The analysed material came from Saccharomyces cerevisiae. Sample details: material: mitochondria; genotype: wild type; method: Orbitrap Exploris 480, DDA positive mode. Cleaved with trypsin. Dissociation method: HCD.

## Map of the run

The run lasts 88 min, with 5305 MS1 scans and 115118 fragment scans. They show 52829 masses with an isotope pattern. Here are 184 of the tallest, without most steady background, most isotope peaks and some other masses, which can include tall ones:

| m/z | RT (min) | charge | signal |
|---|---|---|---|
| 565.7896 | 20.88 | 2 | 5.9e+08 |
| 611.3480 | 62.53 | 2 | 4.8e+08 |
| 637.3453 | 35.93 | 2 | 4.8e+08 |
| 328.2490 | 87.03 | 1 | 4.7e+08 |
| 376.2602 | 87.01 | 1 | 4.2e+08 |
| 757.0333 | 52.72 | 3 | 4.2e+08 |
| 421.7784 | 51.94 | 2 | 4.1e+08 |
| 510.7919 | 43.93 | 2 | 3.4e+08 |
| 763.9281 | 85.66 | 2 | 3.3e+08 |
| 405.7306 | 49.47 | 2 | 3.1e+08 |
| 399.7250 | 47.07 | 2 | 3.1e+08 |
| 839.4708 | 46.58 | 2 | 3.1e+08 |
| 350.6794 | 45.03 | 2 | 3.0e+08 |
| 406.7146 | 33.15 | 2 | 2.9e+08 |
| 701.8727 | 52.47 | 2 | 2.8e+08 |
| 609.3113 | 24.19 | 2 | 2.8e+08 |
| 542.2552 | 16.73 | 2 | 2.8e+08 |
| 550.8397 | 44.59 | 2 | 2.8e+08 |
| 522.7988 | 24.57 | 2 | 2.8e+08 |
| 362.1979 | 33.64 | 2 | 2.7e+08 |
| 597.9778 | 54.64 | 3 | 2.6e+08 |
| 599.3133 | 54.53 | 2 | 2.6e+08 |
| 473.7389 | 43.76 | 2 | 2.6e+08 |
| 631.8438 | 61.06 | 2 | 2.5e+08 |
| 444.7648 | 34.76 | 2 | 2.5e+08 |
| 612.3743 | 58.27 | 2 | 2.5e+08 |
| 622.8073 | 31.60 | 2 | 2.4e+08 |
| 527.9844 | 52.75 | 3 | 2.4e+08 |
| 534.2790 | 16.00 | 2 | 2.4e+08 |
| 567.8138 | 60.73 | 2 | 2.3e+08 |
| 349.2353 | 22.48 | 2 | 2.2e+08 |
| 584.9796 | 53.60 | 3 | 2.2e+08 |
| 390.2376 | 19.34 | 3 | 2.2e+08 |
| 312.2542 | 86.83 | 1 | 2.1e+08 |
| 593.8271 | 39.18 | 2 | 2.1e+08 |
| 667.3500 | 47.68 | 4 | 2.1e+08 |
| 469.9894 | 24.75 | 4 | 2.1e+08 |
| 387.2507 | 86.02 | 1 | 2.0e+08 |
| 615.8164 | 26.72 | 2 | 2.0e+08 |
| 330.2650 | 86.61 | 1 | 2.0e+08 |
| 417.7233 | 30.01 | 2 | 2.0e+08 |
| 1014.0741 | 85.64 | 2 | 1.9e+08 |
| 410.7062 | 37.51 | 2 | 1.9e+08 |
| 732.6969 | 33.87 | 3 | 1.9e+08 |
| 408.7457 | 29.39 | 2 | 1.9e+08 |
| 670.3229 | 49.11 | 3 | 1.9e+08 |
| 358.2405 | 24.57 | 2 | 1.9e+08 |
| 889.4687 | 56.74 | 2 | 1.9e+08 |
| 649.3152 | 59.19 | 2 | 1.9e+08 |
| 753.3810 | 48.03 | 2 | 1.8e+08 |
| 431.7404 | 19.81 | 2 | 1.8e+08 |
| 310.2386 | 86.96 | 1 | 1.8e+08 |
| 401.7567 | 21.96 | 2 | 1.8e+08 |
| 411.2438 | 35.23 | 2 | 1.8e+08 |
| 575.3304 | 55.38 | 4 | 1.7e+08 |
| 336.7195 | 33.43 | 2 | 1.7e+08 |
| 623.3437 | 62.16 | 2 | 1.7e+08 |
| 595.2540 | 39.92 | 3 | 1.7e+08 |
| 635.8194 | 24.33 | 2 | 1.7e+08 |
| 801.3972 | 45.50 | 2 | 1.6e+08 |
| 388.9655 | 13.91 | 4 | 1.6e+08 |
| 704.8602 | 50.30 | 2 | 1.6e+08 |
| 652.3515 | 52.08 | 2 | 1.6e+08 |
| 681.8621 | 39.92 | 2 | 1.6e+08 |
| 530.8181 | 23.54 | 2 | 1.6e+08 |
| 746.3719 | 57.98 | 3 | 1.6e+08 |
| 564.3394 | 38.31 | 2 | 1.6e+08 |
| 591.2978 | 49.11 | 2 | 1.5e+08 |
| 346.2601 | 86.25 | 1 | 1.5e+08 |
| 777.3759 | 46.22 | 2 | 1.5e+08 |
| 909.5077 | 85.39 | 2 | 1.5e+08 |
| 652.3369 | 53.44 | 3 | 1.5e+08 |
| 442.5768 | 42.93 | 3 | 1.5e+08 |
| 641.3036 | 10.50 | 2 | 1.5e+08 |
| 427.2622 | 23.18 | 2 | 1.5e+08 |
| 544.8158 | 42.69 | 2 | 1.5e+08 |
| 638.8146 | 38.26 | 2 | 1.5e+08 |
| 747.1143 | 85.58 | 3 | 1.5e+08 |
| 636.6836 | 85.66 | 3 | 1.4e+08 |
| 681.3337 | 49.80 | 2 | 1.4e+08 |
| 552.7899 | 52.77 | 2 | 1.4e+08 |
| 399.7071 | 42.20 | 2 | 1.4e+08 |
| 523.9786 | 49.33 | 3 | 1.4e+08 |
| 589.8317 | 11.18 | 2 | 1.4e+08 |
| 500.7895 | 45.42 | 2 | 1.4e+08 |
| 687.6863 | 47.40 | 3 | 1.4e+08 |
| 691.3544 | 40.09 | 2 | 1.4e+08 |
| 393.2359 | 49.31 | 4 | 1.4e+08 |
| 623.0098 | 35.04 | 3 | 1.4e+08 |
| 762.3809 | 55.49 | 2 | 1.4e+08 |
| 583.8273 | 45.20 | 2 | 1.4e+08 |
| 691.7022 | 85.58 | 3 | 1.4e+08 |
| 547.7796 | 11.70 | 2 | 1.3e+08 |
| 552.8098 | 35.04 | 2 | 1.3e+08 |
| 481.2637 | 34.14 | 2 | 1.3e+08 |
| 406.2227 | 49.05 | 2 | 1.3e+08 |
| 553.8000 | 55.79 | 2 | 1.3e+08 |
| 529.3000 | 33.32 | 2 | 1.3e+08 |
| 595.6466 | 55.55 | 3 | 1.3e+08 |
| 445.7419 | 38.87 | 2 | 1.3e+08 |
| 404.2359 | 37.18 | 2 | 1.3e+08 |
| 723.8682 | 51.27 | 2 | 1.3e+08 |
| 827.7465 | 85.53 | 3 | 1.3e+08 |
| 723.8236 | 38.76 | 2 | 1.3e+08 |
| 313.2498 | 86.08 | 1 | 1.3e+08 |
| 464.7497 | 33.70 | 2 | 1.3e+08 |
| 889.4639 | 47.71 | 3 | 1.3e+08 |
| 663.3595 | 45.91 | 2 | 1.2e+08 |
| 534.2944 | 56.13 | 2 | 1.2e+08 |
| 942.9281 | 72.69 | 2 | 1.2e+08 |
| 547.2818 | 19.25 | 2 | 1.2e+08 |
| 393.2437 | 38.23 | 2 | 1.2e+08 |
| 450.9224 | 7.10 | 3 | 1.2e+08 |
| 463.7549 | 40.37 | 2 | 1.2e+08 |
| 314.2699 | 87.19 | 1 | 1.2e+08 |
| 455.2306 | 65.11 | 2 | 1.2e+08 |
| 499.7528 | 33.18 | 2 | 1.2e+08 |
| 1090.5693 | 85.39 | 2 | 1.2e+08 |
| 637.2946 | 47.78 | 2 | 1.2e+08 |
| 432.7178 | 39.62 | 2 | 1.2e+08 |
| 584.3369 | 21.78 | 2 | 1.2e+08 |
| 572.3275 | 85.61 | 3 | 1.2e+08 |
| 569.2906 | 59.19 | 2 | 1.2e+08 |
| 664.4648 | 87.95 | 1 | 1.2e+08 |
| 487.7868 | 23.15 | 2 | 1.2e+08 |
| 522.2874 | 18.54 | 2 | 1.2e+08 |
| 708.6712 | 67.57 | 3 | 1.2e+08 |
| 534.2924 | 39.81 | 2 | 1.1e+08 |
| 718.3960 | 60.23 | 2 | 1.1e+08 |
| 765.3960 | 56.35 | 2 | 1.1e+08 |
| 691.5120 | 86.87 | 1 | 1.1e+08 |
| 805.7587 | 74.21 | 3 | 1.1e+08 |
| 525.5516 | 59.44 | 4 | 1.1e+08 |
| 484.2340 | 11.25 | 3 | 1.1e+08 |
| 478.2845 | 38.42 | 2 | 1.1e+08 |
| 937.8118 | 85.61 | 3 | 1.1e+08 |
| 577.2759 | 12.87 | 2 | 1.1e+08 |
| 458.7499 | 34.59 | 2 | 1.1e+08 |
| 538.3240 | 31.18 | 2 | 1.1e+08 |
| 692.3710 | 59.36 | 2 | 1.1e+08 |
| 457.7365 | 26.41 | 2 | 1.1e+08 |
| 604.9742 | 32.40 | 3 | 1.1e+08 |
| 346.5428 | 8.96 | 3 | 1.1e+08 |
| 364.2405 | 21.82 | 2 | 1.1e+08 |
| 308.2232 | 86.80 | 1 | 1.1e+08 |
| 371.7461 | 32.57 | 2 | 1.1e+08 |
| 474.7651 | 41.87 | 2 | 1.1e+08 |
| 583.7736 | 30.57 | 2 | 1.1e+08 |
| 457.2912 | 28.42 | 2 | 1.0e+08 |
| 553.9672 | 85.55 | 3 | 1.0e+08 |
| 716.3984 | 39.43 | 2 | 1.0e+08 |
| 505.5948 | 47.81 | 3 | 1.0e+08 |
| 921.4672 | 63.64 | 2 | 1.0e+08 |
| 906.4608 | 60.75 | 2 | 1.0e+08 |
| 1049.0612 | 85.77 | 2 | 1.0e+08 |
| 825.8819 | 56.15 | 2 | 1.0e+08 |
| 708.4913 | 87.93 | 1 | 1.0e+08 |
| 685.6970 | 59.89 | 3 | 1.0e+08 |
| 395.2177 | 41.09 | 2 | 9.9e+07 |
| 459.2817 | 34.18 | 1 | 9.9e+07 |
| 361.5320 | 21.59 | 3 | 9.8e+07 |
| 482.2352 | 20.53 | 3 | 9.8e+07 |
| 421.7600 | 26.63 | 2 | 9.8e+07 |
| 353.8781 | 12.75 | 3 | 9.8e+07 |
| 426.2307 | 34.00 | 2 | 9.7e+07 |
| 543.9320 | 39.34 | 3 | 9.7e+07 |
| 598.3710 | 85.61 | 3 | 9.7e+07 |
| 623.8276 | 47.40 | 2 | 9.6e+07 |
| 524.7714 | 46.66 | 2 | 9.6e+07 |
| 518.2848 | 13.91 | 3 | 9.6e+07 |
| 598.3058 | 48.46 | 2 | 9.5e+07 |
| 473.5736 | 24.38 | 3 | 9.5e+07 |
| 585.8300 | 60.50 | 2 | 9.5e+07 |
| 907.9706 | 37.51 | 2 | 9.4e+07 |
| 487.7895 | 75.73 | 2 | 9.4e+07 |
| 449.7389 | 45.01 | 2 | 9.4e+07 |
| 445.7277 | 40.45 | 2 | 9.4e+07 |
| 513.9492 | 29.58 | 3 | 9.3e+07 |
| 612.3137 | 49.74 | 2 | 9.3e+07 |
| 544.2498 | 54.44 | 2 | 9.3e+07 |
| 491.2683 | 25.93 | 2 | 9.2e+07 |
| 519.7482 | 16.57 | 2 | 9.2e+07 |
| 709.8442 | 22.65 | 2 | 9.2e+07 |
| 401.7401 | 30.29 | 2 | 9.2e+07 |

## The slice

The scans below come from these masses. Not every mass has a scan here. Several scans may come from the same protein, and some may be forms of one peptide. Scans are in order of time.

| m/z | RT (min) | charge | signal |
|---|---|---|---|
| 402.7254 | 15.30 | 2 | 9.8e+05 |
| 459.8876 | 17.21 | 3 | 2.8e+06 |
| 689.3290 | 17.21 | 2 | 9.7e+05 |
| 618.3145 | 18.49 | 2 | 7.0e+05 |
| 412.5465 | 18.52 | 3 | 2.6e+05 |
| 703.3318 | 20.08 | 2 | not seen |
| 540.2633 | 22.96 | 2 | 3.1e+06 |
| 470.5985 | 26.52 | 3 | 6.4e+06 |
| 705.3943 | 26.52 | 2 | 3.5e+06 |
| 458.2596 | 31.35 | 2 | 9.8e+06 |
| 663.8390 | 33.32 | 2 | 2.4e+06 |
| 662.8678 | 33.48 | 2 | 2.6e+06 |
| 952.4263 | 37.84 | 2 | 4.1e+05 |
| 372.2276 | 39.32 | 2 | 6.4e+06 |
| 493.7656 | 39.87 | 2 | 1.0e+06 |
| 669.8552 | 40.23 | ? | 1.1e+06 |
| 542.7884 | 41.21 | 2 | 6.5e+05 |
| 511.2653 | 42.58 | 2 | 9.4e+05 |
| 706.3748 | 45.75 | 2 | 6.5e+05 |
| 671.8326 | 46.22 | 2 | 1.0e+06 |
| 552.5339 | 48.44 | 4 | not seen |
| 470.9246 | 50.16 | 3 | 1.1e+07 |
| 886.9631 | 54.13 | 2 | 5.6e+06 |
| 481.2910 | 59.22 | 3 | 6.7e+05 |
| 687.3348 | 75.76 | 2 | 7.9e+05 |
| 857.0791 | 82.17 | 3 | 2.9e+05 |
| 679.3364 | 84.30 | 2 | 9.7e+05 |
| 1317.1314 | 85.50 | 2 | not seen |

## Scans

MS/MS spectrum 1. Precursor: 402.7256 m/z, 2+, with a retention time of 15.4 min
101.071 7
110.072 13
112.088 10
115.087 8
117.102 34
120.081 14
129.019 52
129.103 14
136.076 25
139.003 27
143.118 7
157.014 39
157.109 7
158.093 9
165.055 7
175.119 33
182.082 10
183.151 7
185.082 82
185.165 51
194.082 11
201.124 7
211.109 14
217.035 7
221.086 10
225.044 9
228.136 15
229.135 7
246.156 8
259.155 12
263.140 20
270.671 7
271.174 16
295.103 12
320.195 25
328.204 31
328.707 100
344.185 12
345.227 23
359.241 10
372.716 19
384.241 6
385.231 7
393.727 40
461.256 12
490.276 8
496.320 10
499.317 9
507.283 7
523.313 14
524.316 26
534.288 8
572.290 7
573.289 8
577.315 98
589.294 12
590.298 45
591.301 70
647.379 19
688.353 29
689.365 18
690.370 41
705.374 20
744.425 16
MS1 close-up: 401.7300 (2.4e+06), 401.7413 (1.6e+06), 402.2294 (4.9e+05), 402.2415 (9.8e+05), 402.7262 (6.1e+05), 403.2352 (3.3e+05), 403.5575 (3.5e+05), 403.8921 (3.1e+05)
Proposed sequence: VQSMLAR
Confidence in the match: 0.99
Could also be: nothing close
From: Tyrosine--tRNA ligase, mitochondrial (MSY1, P48527)
Assignments: 101.071: imm Q, 112.088: imm R-NH3, 157.109: y1-H2O, 158.093: y1-NH3, 175.119: y1, 211.109: b2-NH3, 228.136: b2, 246.156: y2, 344.185: y6-H2O++, 359.241: y3, 577.315: y5, 688.353: y6-NH3, 705.374: y6

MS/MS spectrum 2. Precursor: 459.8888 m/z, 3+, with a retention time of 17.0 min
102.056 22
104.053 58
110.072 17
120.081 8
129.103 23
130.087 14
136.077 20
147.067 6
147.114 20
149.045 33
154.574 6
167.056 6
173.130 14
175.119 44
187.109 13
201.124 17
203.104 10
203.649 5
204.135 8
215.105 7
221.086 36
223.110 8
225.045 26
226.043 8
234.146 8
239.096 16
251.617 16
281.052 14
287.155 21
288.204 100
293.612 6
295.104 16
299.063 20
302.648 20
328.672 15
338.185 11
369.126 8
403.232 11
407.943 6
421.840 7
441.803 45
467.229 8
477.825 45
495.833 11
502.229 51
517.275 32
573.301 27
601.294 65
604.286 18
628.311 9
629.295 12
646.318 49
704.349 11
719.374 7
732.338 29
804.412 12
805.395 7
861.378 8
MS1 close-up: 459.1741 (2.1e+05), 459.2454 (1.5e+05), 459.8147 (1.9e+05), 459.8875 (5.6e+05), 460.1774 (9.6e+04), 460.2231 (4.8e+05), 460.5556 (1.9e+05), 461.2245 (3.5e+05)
Proposed sequence: TERDVMENDIR
Confidence in the match: 0.99
Could also be: nothing close
From: Tyrosine--tRNA ligase, mitochondrial (MSY1, P48527)
Assignments: 102.056: imm E, 104.053: imm M, 175.119: y1, 187.109: int(DV-CO), 203.104: a2, 215.105: int(DV), 251.617: b4++, 288.204: y2, 403.232: y3, 502.229: b4, 517.275: y4, 573.301: a5, 601.294: b5, 628.311: y5-H2O, 629.295: y5-NH3, 646.318: y5, 732.338: b6, 861.378: b7

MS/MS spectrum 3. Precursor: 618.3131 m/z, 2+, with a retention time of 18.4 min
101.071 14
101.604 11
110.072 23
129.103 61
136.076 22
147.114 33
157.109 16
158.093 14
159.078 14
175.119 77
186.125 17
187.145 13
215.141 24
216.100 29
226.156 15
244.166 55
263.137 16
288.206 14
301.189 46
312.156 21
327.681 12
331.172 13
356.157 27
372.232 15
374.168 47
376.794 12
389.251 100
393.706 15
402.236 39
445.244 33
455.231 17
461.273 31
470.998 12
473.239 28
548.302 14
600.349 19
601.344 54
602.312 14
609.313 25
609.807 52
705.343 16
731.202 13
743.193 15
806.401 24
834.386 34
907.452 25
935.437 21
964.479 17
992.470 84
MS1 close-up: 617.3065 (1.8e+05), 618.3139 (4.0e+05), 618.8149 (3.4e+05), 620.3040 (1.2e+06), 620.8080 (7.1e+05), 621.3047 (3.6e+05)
Proposed sequence: RFWQSETGPK
Confidence in the match: 0.99
Could also be: nothing close
From: Mitochondrial pyruvate carrier 2 (MPC2, P38857)
Assignments: 101.071: imm Q, 129.103: y1-H2O, 147.114: y1, 226.156: y2-H2O, 244.166: y2, 301.189: y3, 402.236: y4, 473.239: b3-NH3, 609.313: parent-H2O++, 609.807: parent-NH3++, 705.343: b5, 806.401: a6, 834.386: b6, 935.437: b7, 992.470: b8

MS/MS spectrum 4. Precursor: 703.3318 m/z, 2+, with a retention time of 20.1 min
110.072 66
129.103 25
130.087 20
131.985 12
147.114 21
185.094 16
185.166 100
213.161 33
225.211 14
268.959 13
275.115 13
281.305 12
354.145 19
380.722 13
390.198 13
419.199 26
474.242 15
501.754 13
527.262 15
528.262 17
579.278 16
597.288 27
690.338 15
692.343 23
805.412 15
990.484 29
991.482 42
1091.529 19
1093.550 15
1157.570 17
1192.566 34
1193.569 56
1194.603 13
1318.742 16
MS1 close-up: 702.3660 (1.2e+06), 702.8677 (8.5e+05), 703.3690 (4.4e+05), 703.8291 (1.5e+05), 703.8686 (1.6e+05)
Proposed sequence: no peptide assigned

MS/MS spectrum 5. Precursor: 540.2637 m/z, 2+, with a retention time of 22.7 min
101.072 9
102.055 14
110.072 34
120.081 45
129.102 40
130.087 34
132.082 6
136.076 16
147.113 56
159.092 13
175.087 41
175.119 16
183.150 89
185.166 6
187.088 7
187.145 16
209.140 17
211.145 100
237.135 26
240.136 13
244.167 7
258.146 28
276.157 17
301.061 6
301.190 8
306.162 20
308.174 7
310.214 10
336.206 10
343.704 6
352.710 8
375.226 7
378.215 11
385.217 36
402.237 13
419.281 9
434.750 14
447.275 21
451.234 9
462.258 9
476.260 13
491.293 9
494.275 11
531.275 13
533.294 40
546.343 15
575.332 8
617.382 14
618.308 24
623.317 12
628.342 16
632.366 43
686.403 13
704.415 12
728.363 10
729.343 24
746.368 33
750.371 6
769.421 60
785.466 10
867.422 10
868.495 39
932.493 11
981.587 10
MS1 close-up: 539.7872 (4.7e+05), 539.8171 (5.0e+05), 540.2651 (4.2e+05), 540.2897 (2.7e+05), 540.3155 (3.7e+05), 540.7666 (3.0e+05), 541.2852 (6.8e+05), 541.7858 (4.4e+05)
Compared with scan 3, the neutral mass is about 156.10 Da lighter. The peaks in common include scan 3's y1, y2, y3 and y4.
Proposed sequence: FWQSETGPK
Confidence in the match: 0.99
Could also be: nothing close
From: Mitochondrial pyruvate carrier 2 (MPC2, P38857)
Assignments: 101.072: imm Q, 102.055: imm E, 120.081: imm F, 129.102: y1-H2O, 130.087: y1-NH3, 147.113: y1, 159.092: imm W, 244.167: y2, 301.190: y3, 306.162: a2, 402.237: y4, 531.275: y5, 618.308: y6, 728.363: y7-H2O, 729.343: y7-NH3, 746.368: y7

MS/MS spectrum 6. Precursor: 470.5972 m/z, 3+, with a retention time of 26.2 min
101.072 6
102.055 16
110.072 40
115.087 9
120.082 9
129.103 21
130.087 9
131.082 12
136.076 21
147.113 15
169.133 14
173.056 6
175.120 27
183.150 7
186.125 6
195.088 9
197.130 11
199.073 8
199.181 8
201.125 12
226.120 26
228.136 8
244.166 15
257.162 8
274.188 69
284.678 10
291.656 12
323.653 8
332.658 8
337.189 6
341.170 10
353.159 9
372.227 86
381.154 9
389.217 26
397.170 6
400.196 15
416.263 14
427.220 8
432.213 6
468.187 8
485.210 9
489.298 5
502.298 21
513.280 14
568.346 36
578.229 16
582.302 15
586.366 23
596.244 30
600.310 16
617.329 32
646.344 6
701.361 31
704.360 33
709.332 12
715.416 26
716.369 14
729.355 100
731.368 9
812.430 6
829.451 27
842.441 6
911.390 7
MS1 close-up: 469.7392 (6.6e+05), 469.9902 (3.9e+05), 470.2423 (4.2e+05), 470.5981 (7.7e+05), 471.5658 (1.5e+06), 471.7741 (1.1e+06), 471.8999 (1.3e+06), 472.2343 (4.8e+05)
Proposed sequence: RENLSEIPVPQK
Confidence in the match: 0.99
Could also be: nothing close
From: Small ribosomal subunit protein mS45 (MRPS35, P53292)
Assignments: 101.072: imm Q, 102.055: imm E, 129.103: y1-H2O, 130.087: y1-NH3, 147.113: y1, 257.162: y2-H2O, 284.678: y5++, 291.656: b5-H2O++, 372.227: y3, 400.196: b3, 427.220: int(SEIP), 513.280: b4, 568.346: y5, 582.302: b5-H2O, 600.310: b5, 701.361: a6, 729.355: b6, 842.441: b7
Probably mixed in: DGAHSQLSDIDVR, charge 3, m/z 471.57; its peaks: 173.056: b2, 175.120: y1, 274.188: y2, 381.154: b4, 389.217: y3, 468.187: b5, 502.298: y4, 596.244: b6, 617.329: y5, 704.360: y6, 709.332: b7, 911.390: b9

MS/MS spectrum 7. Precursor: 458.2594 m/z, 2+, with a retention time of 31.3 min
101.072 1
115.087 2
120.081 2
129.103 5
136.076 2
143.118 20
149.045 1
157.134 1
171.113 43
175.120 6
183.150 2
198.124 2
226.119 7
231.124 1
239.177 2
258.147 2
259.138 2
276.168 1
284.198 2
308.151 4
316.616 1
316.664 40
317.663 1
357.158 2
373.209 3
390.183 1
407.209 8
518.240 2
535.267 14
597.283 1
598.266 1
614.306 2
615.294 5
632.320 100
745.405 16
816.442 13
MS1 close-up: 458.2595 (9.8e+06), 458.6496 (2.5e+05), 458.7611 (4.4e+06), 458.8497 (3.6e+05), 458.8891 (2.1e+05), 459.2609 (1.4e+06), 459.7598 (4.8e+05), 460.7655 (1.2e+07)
Proposed sequence: VALPQMTR
Confidence in the match: 0.99
Could also be: nothing close
From: Adrenodoxin homolog, mitochondrial (YAH1, Q12184)
Assignments: 101.072: imm Q, 143.118: a2, 171.113: b2, 175.120: y1, 198.124: int(PQ-CO), 226.119: int(PQ), 259.138: y2-NH3, 276.168: y2, 284.198: b3, 308.151: y5-NH3++, 316.664: y5++, 357.158: int(PQM), 373.209: y6++, 390.183: y3-NH3, 407.209: y3, 518.240: y4-NH3, 535.267: y4, 614.306: y5-H2O, 615.294: y5-NH3, 632.320: y5, 745.405: y6, 816.442: y7

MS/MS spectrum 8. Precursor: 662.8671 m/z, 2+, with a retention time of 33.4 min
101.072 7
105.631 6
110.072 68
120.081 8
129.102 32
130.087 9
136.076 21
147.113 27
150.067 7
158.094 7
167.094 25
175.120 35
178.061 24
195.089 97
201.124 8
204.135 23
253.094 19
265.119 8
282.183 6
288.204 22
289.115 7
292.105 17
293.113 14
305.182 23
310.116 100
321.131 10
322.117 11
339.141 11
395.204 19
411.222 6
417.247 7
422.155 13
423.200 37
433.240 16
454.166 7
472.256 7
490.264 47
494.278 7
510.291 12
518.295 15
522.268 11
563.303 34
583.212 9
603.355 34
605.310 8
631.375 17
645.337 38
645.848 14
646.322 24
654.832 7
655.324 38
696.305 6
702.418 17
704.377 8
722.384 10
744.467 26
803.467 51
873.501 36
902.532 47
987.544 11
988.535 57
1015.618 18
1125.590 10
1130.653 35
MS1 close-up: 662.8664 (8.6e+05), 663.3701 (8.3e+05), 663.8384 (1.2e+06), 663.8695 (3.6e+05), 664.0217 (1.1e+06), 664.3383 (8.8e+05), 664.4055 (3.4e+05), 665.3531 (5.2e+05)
Proposed sequence: GHDIVTVIGGATGK
Confidence in the match: 0.99
Could also be: nothing close
From: Tyrosine--tRNA ligase, mitochondrial (MSY1, P48527)
Assignments: 110.072: imm H, 129.102: y1-H2O, 130.087: y1-NH3, 147.113: y1, 167.094: a2, 195.089: b2, 201.124: int(VT), 204.135: y2, 253.094: int(HD), 292.105: b3-H2O, 305.182: y3, 310.116: b3, 395.204: a4, 423.200: b4, 433.240: y5, 472.256: y6-H2O, 490.264: y6, 494.278: a5, 522.268: b5, 605.310: b6-H2O, 702.418: y8, 704.377: b7-H2O, 722.384: b7, 803.467: y9, 902.532: y10, 1015.618: y11, 1130.653: y12

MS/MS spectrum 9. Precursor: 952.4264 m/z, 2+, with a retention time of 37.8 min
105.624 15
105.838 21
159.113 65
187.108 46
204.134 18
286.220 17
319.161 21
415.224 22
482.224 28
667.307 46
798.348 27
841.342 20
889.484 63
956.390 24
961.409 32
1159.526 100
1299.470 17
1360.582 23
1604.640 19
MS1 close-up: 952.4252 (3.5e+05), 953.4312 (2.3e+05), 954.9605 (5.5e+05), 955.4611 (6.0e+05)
Proposed sequence: SVIDESNPTYMGQYN(+0.98)GK
Confidence in the match: 0.99
Could also be: nothing close
From: Transaminated amino acid decarboxylase (ARO10, Q06408)
Assignments: 159.113: a2, 187.108: b2, 204.134: y2, 319.161: y3, 415.224: b4, 482.224: y4, 667.307: y6, 798.348: y7, 961.409: y8, 1159.526: y10, 1360.582: y12, 1604.640: y14

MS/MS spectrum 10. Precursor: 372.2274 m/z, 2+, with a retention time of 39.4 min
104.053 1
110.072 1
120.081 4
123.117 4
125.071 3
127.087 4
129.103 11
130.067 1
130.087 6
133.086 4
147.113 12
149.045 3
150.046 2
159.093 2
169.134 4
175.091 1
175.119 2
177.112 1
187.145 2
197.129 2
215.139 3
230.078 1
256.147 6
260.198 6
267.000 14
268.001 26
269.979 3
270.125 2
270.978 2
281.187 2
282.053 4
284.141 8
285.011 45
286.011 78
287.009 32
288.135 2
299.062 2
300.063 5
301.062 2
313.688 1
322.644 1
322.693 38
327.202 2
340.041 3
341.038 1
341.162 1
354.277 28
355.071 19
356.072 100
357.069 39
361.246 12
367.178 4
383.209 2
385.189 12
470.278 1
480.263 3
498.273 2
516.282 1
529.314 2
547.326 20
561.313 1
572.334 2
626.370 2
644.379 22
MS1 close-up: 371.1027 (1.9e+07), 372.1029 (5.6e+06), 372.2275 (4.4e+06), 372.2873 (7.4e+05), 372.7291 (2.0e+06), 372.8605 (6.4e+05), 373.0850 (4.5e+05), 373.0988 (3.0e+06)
Proposed sequence: no peptide assigned

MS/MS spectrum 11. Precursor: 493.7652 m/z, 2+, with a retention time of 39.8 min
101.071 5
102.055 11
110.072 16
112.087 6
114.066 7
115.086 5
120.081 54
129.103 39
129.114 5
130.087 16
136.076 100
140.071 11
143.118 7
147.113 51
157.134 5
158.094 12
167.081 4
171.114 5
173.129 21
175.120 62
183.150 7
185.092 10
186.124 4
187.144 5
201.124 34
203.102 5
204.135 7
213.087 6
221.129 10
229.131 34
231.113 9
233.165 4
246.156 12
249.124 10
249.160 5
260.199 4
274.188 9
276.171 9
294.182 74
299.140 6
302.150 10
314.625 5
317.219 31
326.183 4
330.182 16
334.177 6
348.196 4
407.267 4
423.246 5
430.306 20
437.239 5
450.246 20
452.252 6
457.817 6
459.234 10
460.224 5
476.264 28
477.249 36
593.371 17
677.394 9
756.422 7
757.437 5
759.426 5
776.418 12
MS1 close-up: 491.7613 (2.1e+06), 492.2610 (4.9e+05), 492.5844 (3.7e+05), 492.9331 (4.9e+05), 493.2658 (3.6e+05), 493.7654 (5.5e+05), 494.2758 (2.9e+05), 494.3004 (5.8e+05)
Proposed sequence: ETYYIGLK
Confidence in the match: 0.99
Could also be: nothing close
From: rRNA methyltransferase 2, mitochondrial (MRM2, P53123)
Assignments: 102.055: a1, 129.103: y1-H2O, 130.087: y1-NH3, 136.076: imm Y, 147.113: y1, 203.102: a2, 213.087: b2-H2O, 260.199: y2, 317.219: y3, 334.177: int(YIG), 430.306: y4, 593.371: y5, 756.422: y6

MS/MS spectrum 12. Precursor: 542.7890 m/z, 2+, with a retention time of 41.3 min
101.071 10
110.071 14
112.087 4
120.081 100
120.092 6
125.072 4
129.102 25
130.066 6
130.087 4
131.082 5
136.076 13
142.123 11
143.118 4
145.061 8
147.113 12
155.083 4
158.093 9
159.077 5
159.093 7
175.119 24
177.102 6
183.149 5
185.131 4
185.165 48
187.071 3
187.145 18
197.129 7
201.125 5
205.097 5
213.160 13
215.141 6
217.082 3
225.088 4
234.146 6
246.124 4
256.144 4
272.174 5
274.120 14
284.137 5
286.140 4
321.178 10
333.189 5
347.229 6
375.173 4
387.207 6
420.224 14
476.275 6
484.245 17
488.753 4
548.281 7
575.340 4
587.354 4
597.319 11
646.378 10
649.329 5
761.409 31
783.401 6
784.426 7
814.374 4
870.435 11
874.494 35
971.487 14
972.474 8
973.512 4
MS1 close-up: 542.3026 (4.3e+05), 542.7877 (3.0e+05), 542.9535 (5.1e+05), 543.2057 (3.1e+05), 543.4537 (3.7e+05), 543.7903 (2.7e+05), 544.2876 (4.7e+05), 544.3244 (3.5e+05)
Proposed sequence: ITSWIYSSK
Confidence in the match: 0.99
Could also be: nothing close
From: Transaminated amino acid decarboxylase (ARO10, Q06408)
Assignments: 129.102: y1-H2O, 130.087: y1-NH3, 136.076: imm Y, 147.113: y1, 159.093: imm W, 187.145: a2, 197.129: b2-H2O, 215.141: b2, 234.146: y2, 321.178: y3, 387.207: int(SWI), 484.245: y4, 597.319: y5, 783.401: y6, 870.435: y7, 971.487: y8

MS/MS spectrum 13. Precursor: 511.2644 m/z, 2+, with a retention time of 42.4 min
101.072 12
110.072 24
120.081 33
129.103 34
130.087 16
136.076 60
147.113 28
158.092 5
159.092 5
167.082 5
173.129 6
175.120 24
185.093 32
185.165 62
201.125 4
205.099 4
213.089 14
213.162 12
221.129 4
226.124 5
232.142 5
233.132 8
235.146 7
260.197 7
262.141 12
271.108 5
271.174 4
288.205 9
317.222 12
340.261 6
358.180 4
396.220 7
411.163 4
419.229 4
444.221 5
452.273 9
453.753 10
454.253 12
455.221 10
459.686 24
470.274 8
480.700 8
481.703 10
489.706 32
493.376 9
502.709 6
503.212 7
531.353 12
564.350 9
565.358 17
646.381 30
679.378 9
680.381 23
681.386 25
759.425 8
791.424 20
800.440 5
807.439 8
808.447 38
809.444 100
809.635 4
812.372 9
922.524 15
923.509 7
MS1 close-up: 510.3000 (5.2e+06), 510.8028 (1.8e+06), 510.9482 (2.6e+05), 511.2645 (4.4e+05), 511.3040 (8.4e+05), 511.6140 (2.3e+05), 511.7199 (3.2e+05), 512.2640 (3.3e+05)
Proposed sequence: DPYDTLGLK
Confidence in the match: 0.99
Could also be: nothing close
From: DnaJ homolog 1, mitochondrial (MDJ1, P35191)
Assignments: 129.103: y1-H2O, 130.087: y1-NH3, 136.076: imm Y, 147.113: y1, 185.093: a2, 213.089: b2, 260.197: y2, 317.222: y3, 396.220: y7-H2O++, 453.753: y8++, 531.353: y5, 646.381: y6, 809.444: y7

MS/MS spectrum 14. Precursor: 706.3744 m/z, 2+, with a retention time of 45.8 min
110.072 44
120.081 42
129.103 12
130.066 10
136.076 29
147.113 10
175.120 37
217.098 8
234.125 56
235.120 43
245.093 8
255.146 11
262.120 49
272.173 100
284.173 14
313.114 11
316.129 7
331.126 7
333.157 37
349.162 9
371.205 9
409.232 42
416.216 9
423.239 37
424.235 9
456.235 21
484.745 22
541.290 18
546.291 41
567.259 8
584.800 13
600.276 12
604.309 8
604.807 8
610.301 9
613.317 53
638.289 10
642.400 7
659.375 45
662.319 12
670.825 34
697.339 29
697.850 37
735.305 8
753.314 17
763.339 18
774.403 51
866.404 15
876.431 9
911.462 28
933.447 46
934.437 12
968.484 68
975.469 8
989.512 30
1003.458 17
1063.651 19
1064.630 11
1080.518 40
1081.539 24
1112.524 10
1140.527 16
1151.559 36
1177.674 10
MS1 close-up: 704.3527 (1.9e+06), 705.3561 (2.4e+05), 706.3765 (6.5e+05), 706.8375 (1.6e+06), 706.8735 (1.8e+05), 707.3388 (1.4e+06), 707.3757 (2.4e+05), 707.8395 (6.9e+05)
Proposed sequence: unidentified

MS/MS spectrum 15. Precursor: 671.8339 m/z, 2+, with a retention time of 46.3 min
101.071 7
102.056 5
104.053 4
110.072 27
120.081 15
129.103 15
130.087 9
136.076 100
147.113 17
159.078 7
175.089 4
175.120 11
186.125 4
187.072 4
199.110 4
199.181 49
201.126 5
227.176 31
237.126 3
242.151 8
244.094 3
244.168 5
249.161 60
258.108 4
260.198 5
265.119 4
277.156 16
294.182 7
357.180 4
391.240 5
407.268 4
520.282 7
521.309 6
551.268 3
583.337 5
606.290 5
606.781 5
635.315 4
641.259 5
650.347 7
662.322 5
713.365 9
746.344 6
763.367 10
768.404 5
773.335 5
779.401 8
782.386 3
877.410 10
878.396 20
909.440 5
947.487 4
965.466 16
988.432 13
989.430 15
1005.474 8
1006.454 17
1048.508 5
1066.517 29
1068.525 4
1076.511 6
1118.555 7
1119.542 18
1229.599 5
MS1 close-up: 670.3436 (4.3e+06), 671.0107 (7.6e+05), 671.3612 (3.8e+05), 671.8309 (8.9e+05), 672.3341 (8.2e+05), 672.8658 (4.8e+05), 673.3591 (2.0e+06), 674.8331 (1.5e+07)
Proposed sequence: LYTGEEENLFK
Confidence in the match: 0.99
Could also be: nothing close
From: rRNA methyltransferase 2, mitochondrial (MRM2, P53123)
Assignments: 102.056: imm E, 120.081: imm F, 129.103: y1-H2O, 130.087: y1-NH3, 136.076: imm Y, 147.113: y1, 159.078: int(TG), 187.072: int(GE), 237.126: int(YT-CO), 244.094: int(EN), 249.161: a2, 265.119: int(YT), 277.156: b2, 294.182: y2, 357.180: int(ENL), 407.268: y3, 521.309: y4, 606.290: y10-H2O++, 606.781: y10-NH3++, 650.347: y5, 779.401: y6, 965.466: y8, 1048.508: y9-H2O, 1066.517: y9

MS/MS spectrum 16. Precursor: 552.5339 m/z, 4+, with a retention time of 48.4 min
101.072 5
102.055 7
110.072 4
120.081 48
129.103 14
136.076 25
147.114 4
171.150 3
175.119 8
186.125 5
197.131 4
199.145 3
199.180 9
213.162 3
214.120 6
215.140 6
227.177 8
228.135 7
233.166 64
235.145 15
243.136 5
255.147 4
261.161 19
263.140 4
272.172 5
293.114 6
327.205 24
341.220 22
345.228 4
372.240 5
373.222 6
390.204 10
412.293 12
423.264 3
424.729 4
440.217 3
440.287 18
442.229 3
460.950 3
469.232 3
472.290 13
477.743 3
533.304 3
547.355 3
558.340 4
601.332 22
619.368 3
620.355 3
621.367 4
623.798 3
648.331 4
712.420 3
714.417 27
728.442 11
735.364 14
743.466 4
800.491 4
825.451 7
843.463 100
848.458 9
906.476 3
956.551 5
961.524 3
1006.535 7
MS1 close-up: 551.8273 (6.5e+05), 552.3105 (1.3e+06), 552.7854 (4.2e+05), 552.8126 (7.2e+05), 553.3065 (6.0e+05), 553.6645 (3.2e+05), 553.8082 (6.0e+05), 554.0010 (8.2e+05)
Proposed sequence: KFHDLQNAYEILSDETKR
Confidence in the match: 0.90
Could also be: nothing close
From: DnaJ homolog 1, mitochondrial (MDJ1, P35191)
Assignments: 101.072: imm Q, 102.055: imm E, 110.072: imm H, 120.081: imm F, 136.076: imm Y, 175.119: y1, 424.729: y7++, 442.229: b7++, 469.232: b8-NH3++, 477.743: b8++, 533.304: y4, 623.798: b10++, 648.331: y5, 735.364: y6, 848.458: y7, 961.524: y8
Probably mixed in: FIELEVTPR, charge 2, m/z 552.31; its peaks: 261.161: b2, 272.172: y2, 373.222: y3, 390.204: b3, 472.290: y4, 601.332: y5, 714.417: y6, 843.463: y7

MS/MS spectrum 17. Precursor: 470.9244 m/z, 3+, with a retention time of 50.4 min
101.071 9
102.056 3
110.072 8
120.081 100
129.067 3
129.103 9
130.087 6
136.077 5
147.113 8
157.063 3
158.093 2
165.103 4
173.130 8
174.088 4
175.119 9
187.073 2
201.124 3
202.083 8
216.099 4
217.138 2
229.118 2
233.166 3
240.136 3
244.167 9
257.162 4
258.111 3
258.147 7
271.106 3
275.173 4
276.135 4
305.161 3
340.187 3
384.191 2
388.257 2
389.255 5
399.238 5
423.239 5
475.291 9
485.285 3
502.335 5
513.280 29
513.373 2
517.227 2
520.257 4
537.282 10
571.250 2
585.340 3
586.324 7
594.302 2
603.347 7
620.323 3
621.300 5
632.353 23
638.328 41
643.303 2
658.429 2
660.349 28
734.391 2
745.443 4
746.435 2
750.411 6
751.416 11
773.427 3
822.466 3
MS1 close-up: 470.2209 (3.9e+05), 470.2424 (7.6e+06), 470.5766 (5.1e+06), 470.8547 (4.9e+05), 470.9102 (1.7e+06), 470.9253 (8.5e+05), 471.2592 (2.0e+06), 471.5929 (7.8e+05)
Proposed sequence: RLENFITNTFR
Confidence in the match: 0.99
Could also be: nothing close
From: DnaJ homolog 1, mitochondrial (MDJ1, P35191)
Assignments: 102.056: imm E, 120.081: imm F, 158.093: y1-NH3, 175.119: y1, 216.099: int(TN), 305.161: y2-NH3, 399.238: b3, 423.239: y3, 485.285: a4, 513.280: b4, 520.257: y4-NH3, 537.282: y4, 620.323: y5-H2O, 621.300: y5-NH3, 632.353: a5, 638.328: y5, 660.349: b5, 734.391: y6-NH3, 745.443: a6, 751.416: y6, 773.427: b6

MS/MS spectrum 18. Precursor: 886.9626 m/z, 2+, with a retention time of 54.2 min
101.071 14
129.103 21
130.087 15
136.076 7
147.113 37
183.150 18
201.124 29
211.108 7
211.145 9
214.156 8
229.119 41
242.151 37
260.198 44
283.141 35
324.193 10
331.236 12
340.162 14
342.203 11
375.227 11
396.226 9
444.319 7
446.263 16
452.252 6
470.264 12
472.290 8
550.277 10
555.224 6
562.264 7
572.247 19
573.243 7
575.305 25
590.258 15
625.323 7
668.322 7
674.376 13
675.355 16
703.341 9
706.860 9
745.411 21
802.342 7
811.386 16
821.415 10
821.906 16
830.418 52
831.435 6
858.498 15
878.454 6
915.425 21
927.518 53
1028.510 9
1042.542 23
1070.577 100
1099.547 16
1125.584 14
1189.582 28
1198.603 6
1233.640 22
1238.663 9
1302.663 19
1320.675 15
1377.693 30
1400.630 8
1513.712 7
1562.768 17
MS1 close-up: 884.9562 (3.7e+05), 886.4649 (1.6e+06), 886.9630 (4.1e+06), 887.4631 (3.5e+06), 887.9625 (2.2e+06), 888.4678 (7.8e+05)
Proposed sequence: IPGQGSYPDIAVEADLK
Confidence in the match: 0.99
Could also be: nothing close
From: DnaJ homolog 1, mitochondrial (MDJ1, P35191)
Assignments: 101.071: imm Q, 129.103: y1-H2O, 130.087: y1-NH3, 136.076: imm Y, 147.113: y1, 183.150: a2, 201.124: int(DI-CO), 211.145: b2, 229.119: int(DI), 260.198: y2, 283.141: int(PGQ), 340.162: int(PGQG), 375.227: y3, 396.226: b4, 446.263: y4, 575.305: y5, 590.258: int(PGQGSY), 625.323: int(PDIAVE), 674.376: y6, 703.341: b7, 745.411: y7, 821.415: y16-H2O++, 821.906: y16-NH3++, 830.418: y16++, 858.498: y8, 878.454: parent-NH3++, 915.425: b9, 1028.510: b10, 1070.577: y10, 1099.547: b11, 1233.640: y11, 1302.663: y12-H2O, 1320.675: y12, 1377.693: y13, 1513.712: b15, 1562.768: y15

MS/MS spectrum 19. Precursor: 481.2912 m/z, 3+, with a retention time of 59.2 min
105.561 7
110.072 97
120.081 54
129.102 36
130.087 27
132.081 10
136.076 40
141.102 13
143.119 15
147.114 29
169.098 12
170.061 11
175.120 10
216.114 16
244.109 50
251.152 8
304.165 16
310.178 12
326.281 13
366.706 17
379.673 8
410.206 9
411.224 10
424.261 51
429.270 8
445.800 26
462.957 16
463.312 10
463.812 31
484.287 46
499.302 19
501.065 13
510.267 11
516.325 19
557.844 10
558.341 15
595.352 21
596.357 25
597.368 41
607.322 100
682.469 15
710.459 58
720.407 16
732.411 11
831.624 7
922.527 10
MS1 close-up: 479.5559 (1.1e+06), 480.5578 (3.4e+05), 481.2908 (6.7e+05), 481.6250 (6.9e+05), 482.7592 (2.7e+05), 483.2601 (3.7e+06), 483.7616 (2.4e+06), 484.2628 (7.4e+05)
Proposed sequence: RLVDLLHLATYK
Confidence in the match: 0.99
Could also be: nothing close
From: 3-keto-steroid reductase ERG27 (ERG27, Q12452)
Assignments: 110.072: imm H, 129.102: y1-H2O, 130.087: y1-NH3, 136.076: imm Y, 147.114: y1, 251.152: int(LH), 310.178: y2, 366.706: y6++, 411.224: y3, 424.261: b7++, 484.287: b4, 516.325: b9++, 557.844: b10-H2O++, 558.341: b10-NH3++, 595.352: y5, 597.368: b5, 682.469: a6, 710.459: b6, 732.411: y6

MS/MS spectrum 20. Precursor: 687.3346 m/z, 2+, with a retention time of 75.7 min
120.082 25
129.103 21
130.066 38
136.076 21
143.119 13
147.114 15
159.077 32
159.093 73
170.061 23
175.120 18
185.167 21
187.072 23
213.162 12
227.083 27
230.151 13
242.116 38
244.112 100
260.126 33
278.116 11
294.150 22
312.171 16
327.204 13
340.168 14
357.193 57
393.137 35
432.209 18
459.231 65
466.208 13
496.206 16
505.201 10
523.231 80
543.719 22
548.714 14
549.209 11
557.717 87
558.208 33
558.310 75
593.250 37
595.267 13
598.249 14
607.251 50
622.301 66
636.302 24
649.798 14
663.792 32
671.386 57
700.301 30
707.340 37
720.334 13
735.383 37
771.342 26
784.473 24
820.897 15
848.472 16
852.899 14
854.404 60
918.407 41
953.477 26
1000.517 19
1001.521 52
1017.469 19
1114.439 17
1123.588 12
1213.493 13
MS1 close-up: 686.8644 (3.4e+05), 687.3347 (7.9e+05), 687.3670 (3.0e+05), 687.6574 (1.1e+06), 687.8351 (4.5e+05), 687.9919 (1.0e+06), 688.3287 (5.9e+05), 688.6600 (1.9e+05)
Proposed sequence: WGLVFAGFSDM(+15.99)K
Confidence in the match: 0.99
Could also be: nothing close
From: Mitochondrial pyruvate carrier 2 (MPC2, P38857)
Assignments: 120.082: imm F, 129.103: y1-H2O, 147.114: y1, 159.093: imm W, 230.151: y2-CH4SO, 244.112: b2, 294.150: y2, 357.193: b3, 432.209: y4-CH4SO, 496.206: y4, 636.302: y6-CH4SO, 700.301: y6, 707.340: y7-CH4SO, 771.342: y7, 854.404: y8-CH4SO, 918.407: y8, 953.477: y9-CH4SO, 1017.469: y9, 1123.588: y11-CH4SO

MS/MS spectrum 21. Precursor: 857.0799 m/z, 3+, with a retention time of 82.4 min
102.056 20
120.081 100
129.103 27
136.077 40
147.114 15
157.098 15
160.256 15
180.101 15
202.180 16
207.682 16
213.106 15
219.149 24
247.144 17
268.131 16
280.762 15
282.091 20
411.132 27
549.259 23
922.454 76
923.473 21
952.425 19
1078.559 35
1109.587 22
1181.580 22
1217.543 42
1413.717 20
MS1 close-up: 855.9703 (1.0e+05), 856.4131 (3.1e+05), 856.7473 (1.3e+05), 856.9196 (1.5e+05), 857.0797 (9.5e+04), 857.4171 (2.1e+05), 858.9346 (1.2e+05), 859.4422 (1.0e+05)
Proposed sequence: none found

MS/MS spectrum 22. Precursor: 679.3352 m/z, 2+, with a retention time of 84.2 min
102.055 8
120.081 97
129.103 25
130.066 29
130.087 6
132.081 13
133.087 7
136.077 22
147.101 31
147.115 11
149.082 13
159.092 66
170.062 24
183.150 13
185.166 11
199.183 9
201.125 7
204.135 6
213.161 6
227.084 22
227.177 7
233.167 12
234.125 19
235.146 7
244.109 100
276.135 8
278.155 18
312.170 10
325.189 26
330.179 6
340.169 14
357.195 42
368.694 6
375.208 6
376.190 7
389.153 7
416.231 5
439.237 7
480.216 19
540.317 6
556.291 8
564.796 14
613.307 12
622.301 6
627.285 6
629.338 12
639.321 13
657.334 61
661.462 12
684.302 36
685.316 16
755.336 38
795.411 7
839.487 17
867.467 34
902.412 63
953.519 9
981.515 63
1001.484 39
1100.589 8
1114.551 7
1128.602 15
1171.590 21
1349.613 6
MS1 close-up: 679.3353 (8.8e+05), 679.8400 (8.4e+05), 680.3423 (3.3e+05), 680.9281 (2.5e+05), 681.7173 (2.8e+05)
Relative to scan 20, the neutral mass is about 16.00 Da lighter. Shared peaks include scan 20's b2, b3 and y1. Shifted by that mass: that scan's y2 to 278.155, y4 to 480.216, y6 to 684.302, y7 to 755.336, y8 to 902.412.
Proposed sequence: WGLVFAGFSDMK
Confidence in the match: 0.99
Could also be: nothing close
From: Mitochondrial pyruvate carrier 2 (MPC2, P38857)
Assignments: 120.081: imm F, 129.103: y1-H2O, 130.087: y1-NH3, 147.115: y1, 159.092: imm W, 185.166: int(LV-CO), 213.161: int(LV), 244.109: b2, 276.135: int(FAG), 278.155: y2, 357.195: b3, 480.216: y4, 627.285: y5, 684.302: y6, 755.336: y7, 902.412: y8, 1001.484: y9, 1171.590: y11

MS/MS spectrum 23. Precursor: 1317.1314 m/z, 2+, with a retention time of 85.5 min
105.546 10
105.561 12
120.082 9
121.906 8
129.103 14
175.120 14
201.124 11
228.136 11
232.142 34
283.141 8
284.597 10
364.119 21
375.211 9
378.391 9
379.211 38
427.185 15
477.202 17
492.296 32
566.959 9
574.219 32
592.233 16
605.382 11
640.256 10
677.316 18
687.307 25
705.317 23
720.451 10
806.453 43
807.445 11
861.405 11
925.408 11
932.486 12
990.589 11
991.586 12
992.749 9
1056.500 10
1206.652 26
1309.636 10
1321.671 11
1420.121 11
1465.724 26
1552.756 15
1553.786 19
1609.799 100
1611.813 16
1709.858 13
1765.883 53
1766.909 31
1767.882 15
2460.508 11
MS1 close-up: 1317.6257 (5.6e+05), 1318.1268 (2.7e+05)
Proposed sequence: EVTDM(+15.99)LYGVGSGSDSEALSNIIFGR
Confidence in the match: 0.99
Could also be: nothing close
From: Tyrosine--tRNA ligase, mitochondrial (MSY1, P48527)
Assignments: 120.082: imm F, 175.120: y1, 201.124: a2, 228.136: int(NI), 232.142: y2, 364.119: int(TDM(+15.99)), 379.211: y3, 427.185: b4-H2O, 477.202: int(TDM(+15.99)L), 492.296: y4, 574.219: b5-H2O, 592.233: b5, 605.382: y5, 687.307: b6-H2O, 705.317: b6, 806.453: y7, 861.405: b8-CH4SO, 925.408: b8, 990.589: y9, 991.586: y9 iso1, 1206.652: y11, 1321.671: y12, 1465.724: y14, 1552.756: y15, 1609.799: y16, 1765.883: y18

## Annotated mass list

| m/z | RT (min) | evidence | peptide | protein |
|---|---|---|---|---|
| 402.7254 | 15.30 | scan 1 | VQSMLAR | MSY1 |
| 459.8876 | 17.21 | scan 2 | TERDVMENDIR | MSY1 |
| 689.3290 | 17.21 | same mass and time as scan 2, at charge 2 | TERDVMENDIR | MSY1 |
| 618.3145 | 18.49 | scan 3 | RFWQSETGPK | MPC2 |
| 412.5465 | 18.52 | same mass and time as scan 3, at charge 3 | RFWQSETGPK | MPC2 |
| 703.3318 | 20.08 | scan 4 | no label | - |
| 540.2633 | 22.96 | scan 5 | FWQSETGPK | MPC2 |
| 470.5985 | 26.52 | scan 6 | RENLSEIPVPQK | MRPS35 |
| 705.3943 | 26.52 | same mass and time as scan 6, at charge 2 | RENLSEIPVPQK | MRPS35 |
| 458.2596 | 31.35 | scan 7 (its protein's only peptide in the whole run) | VALPQMTR | YAH1 (rests on one peptide) |
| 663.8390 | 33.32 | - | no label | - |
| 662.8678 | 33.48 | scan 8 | GHDIVTVIGGATGK | MSY1 |
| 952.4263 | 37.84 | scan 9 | SVIDESNPTYMGQYN(+0.98)GK | ARO10 |
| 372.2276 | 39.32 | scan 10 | no label | - |
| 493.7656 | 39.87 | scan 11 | ETYYIGLK | MRM2 |
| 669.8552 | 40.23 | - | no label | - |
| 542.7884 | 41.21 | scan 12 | ITSWIYSSK | ARO10 |
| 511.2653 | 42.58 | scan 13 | DPYDTLGLK | MDJ1 |
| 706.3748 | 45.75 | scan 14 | no label | - |
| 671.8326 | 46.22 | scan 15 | LYTGEEENLFK | MRM2 |
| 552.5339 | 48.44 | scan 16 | KFHDLQNAYEILSDETKR | MDJ1 |
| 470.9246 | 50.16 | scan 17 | RLENFITNTFR | MDJ1 |
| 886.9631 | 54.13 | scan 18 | IPGQGSYPDIAVEADLK | MDJ1 |
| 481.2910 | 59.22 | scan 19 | RLVDLLHLATYK | ERG27 |
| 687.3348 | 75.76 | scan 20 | WGLVFAGFSDM(+15.99)K | MPC2 |
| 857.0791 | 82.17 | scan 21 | no label | - |
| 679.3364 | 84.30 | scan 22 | WGLVFAGFSDMK | MPC2 |
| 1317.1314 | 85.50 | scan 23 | EVTDM(+15.99)LYGVGSGSDSEALSNIIFGR | MSY1 |

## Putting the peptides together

- Scans 1, 2, 8 and 23: 4 peptides of Tyrosine--tRNA ligase, mitochondrial (MSY1, P48527). These scans cover residues 117-130, 139-149, 213-219 and 374-398 of its 492 residues.
- Scans 3, 5, 20 and 22: 3 peptides of Mitochondrial pyruvate carrier 2 (MPC2, P38857). These scans cover residues 12-21 and 32-43 of its 129 residues.
- Scans 9 and 12: 2 peptides of Transaminated amino acid decarboxylase (ARO10, Q06408). These scans cover residues 247-255 and 293-309 of its 635 residues.
- Scans 11 and 15: 2 peptides of rRNA methyltransferase 2, mitochondrial (MRM2, P53123). These scans cover residues 265-275 and 299-306 of its 320 residues.
- Scans 13, 16, 17 and 18: 4 peptides of DnaJ homolog 1, mitochondrial (MDJ1, P35191). These scans cover residues 61-69, 101-118, 317-333 and 493-503 of its 511 residues.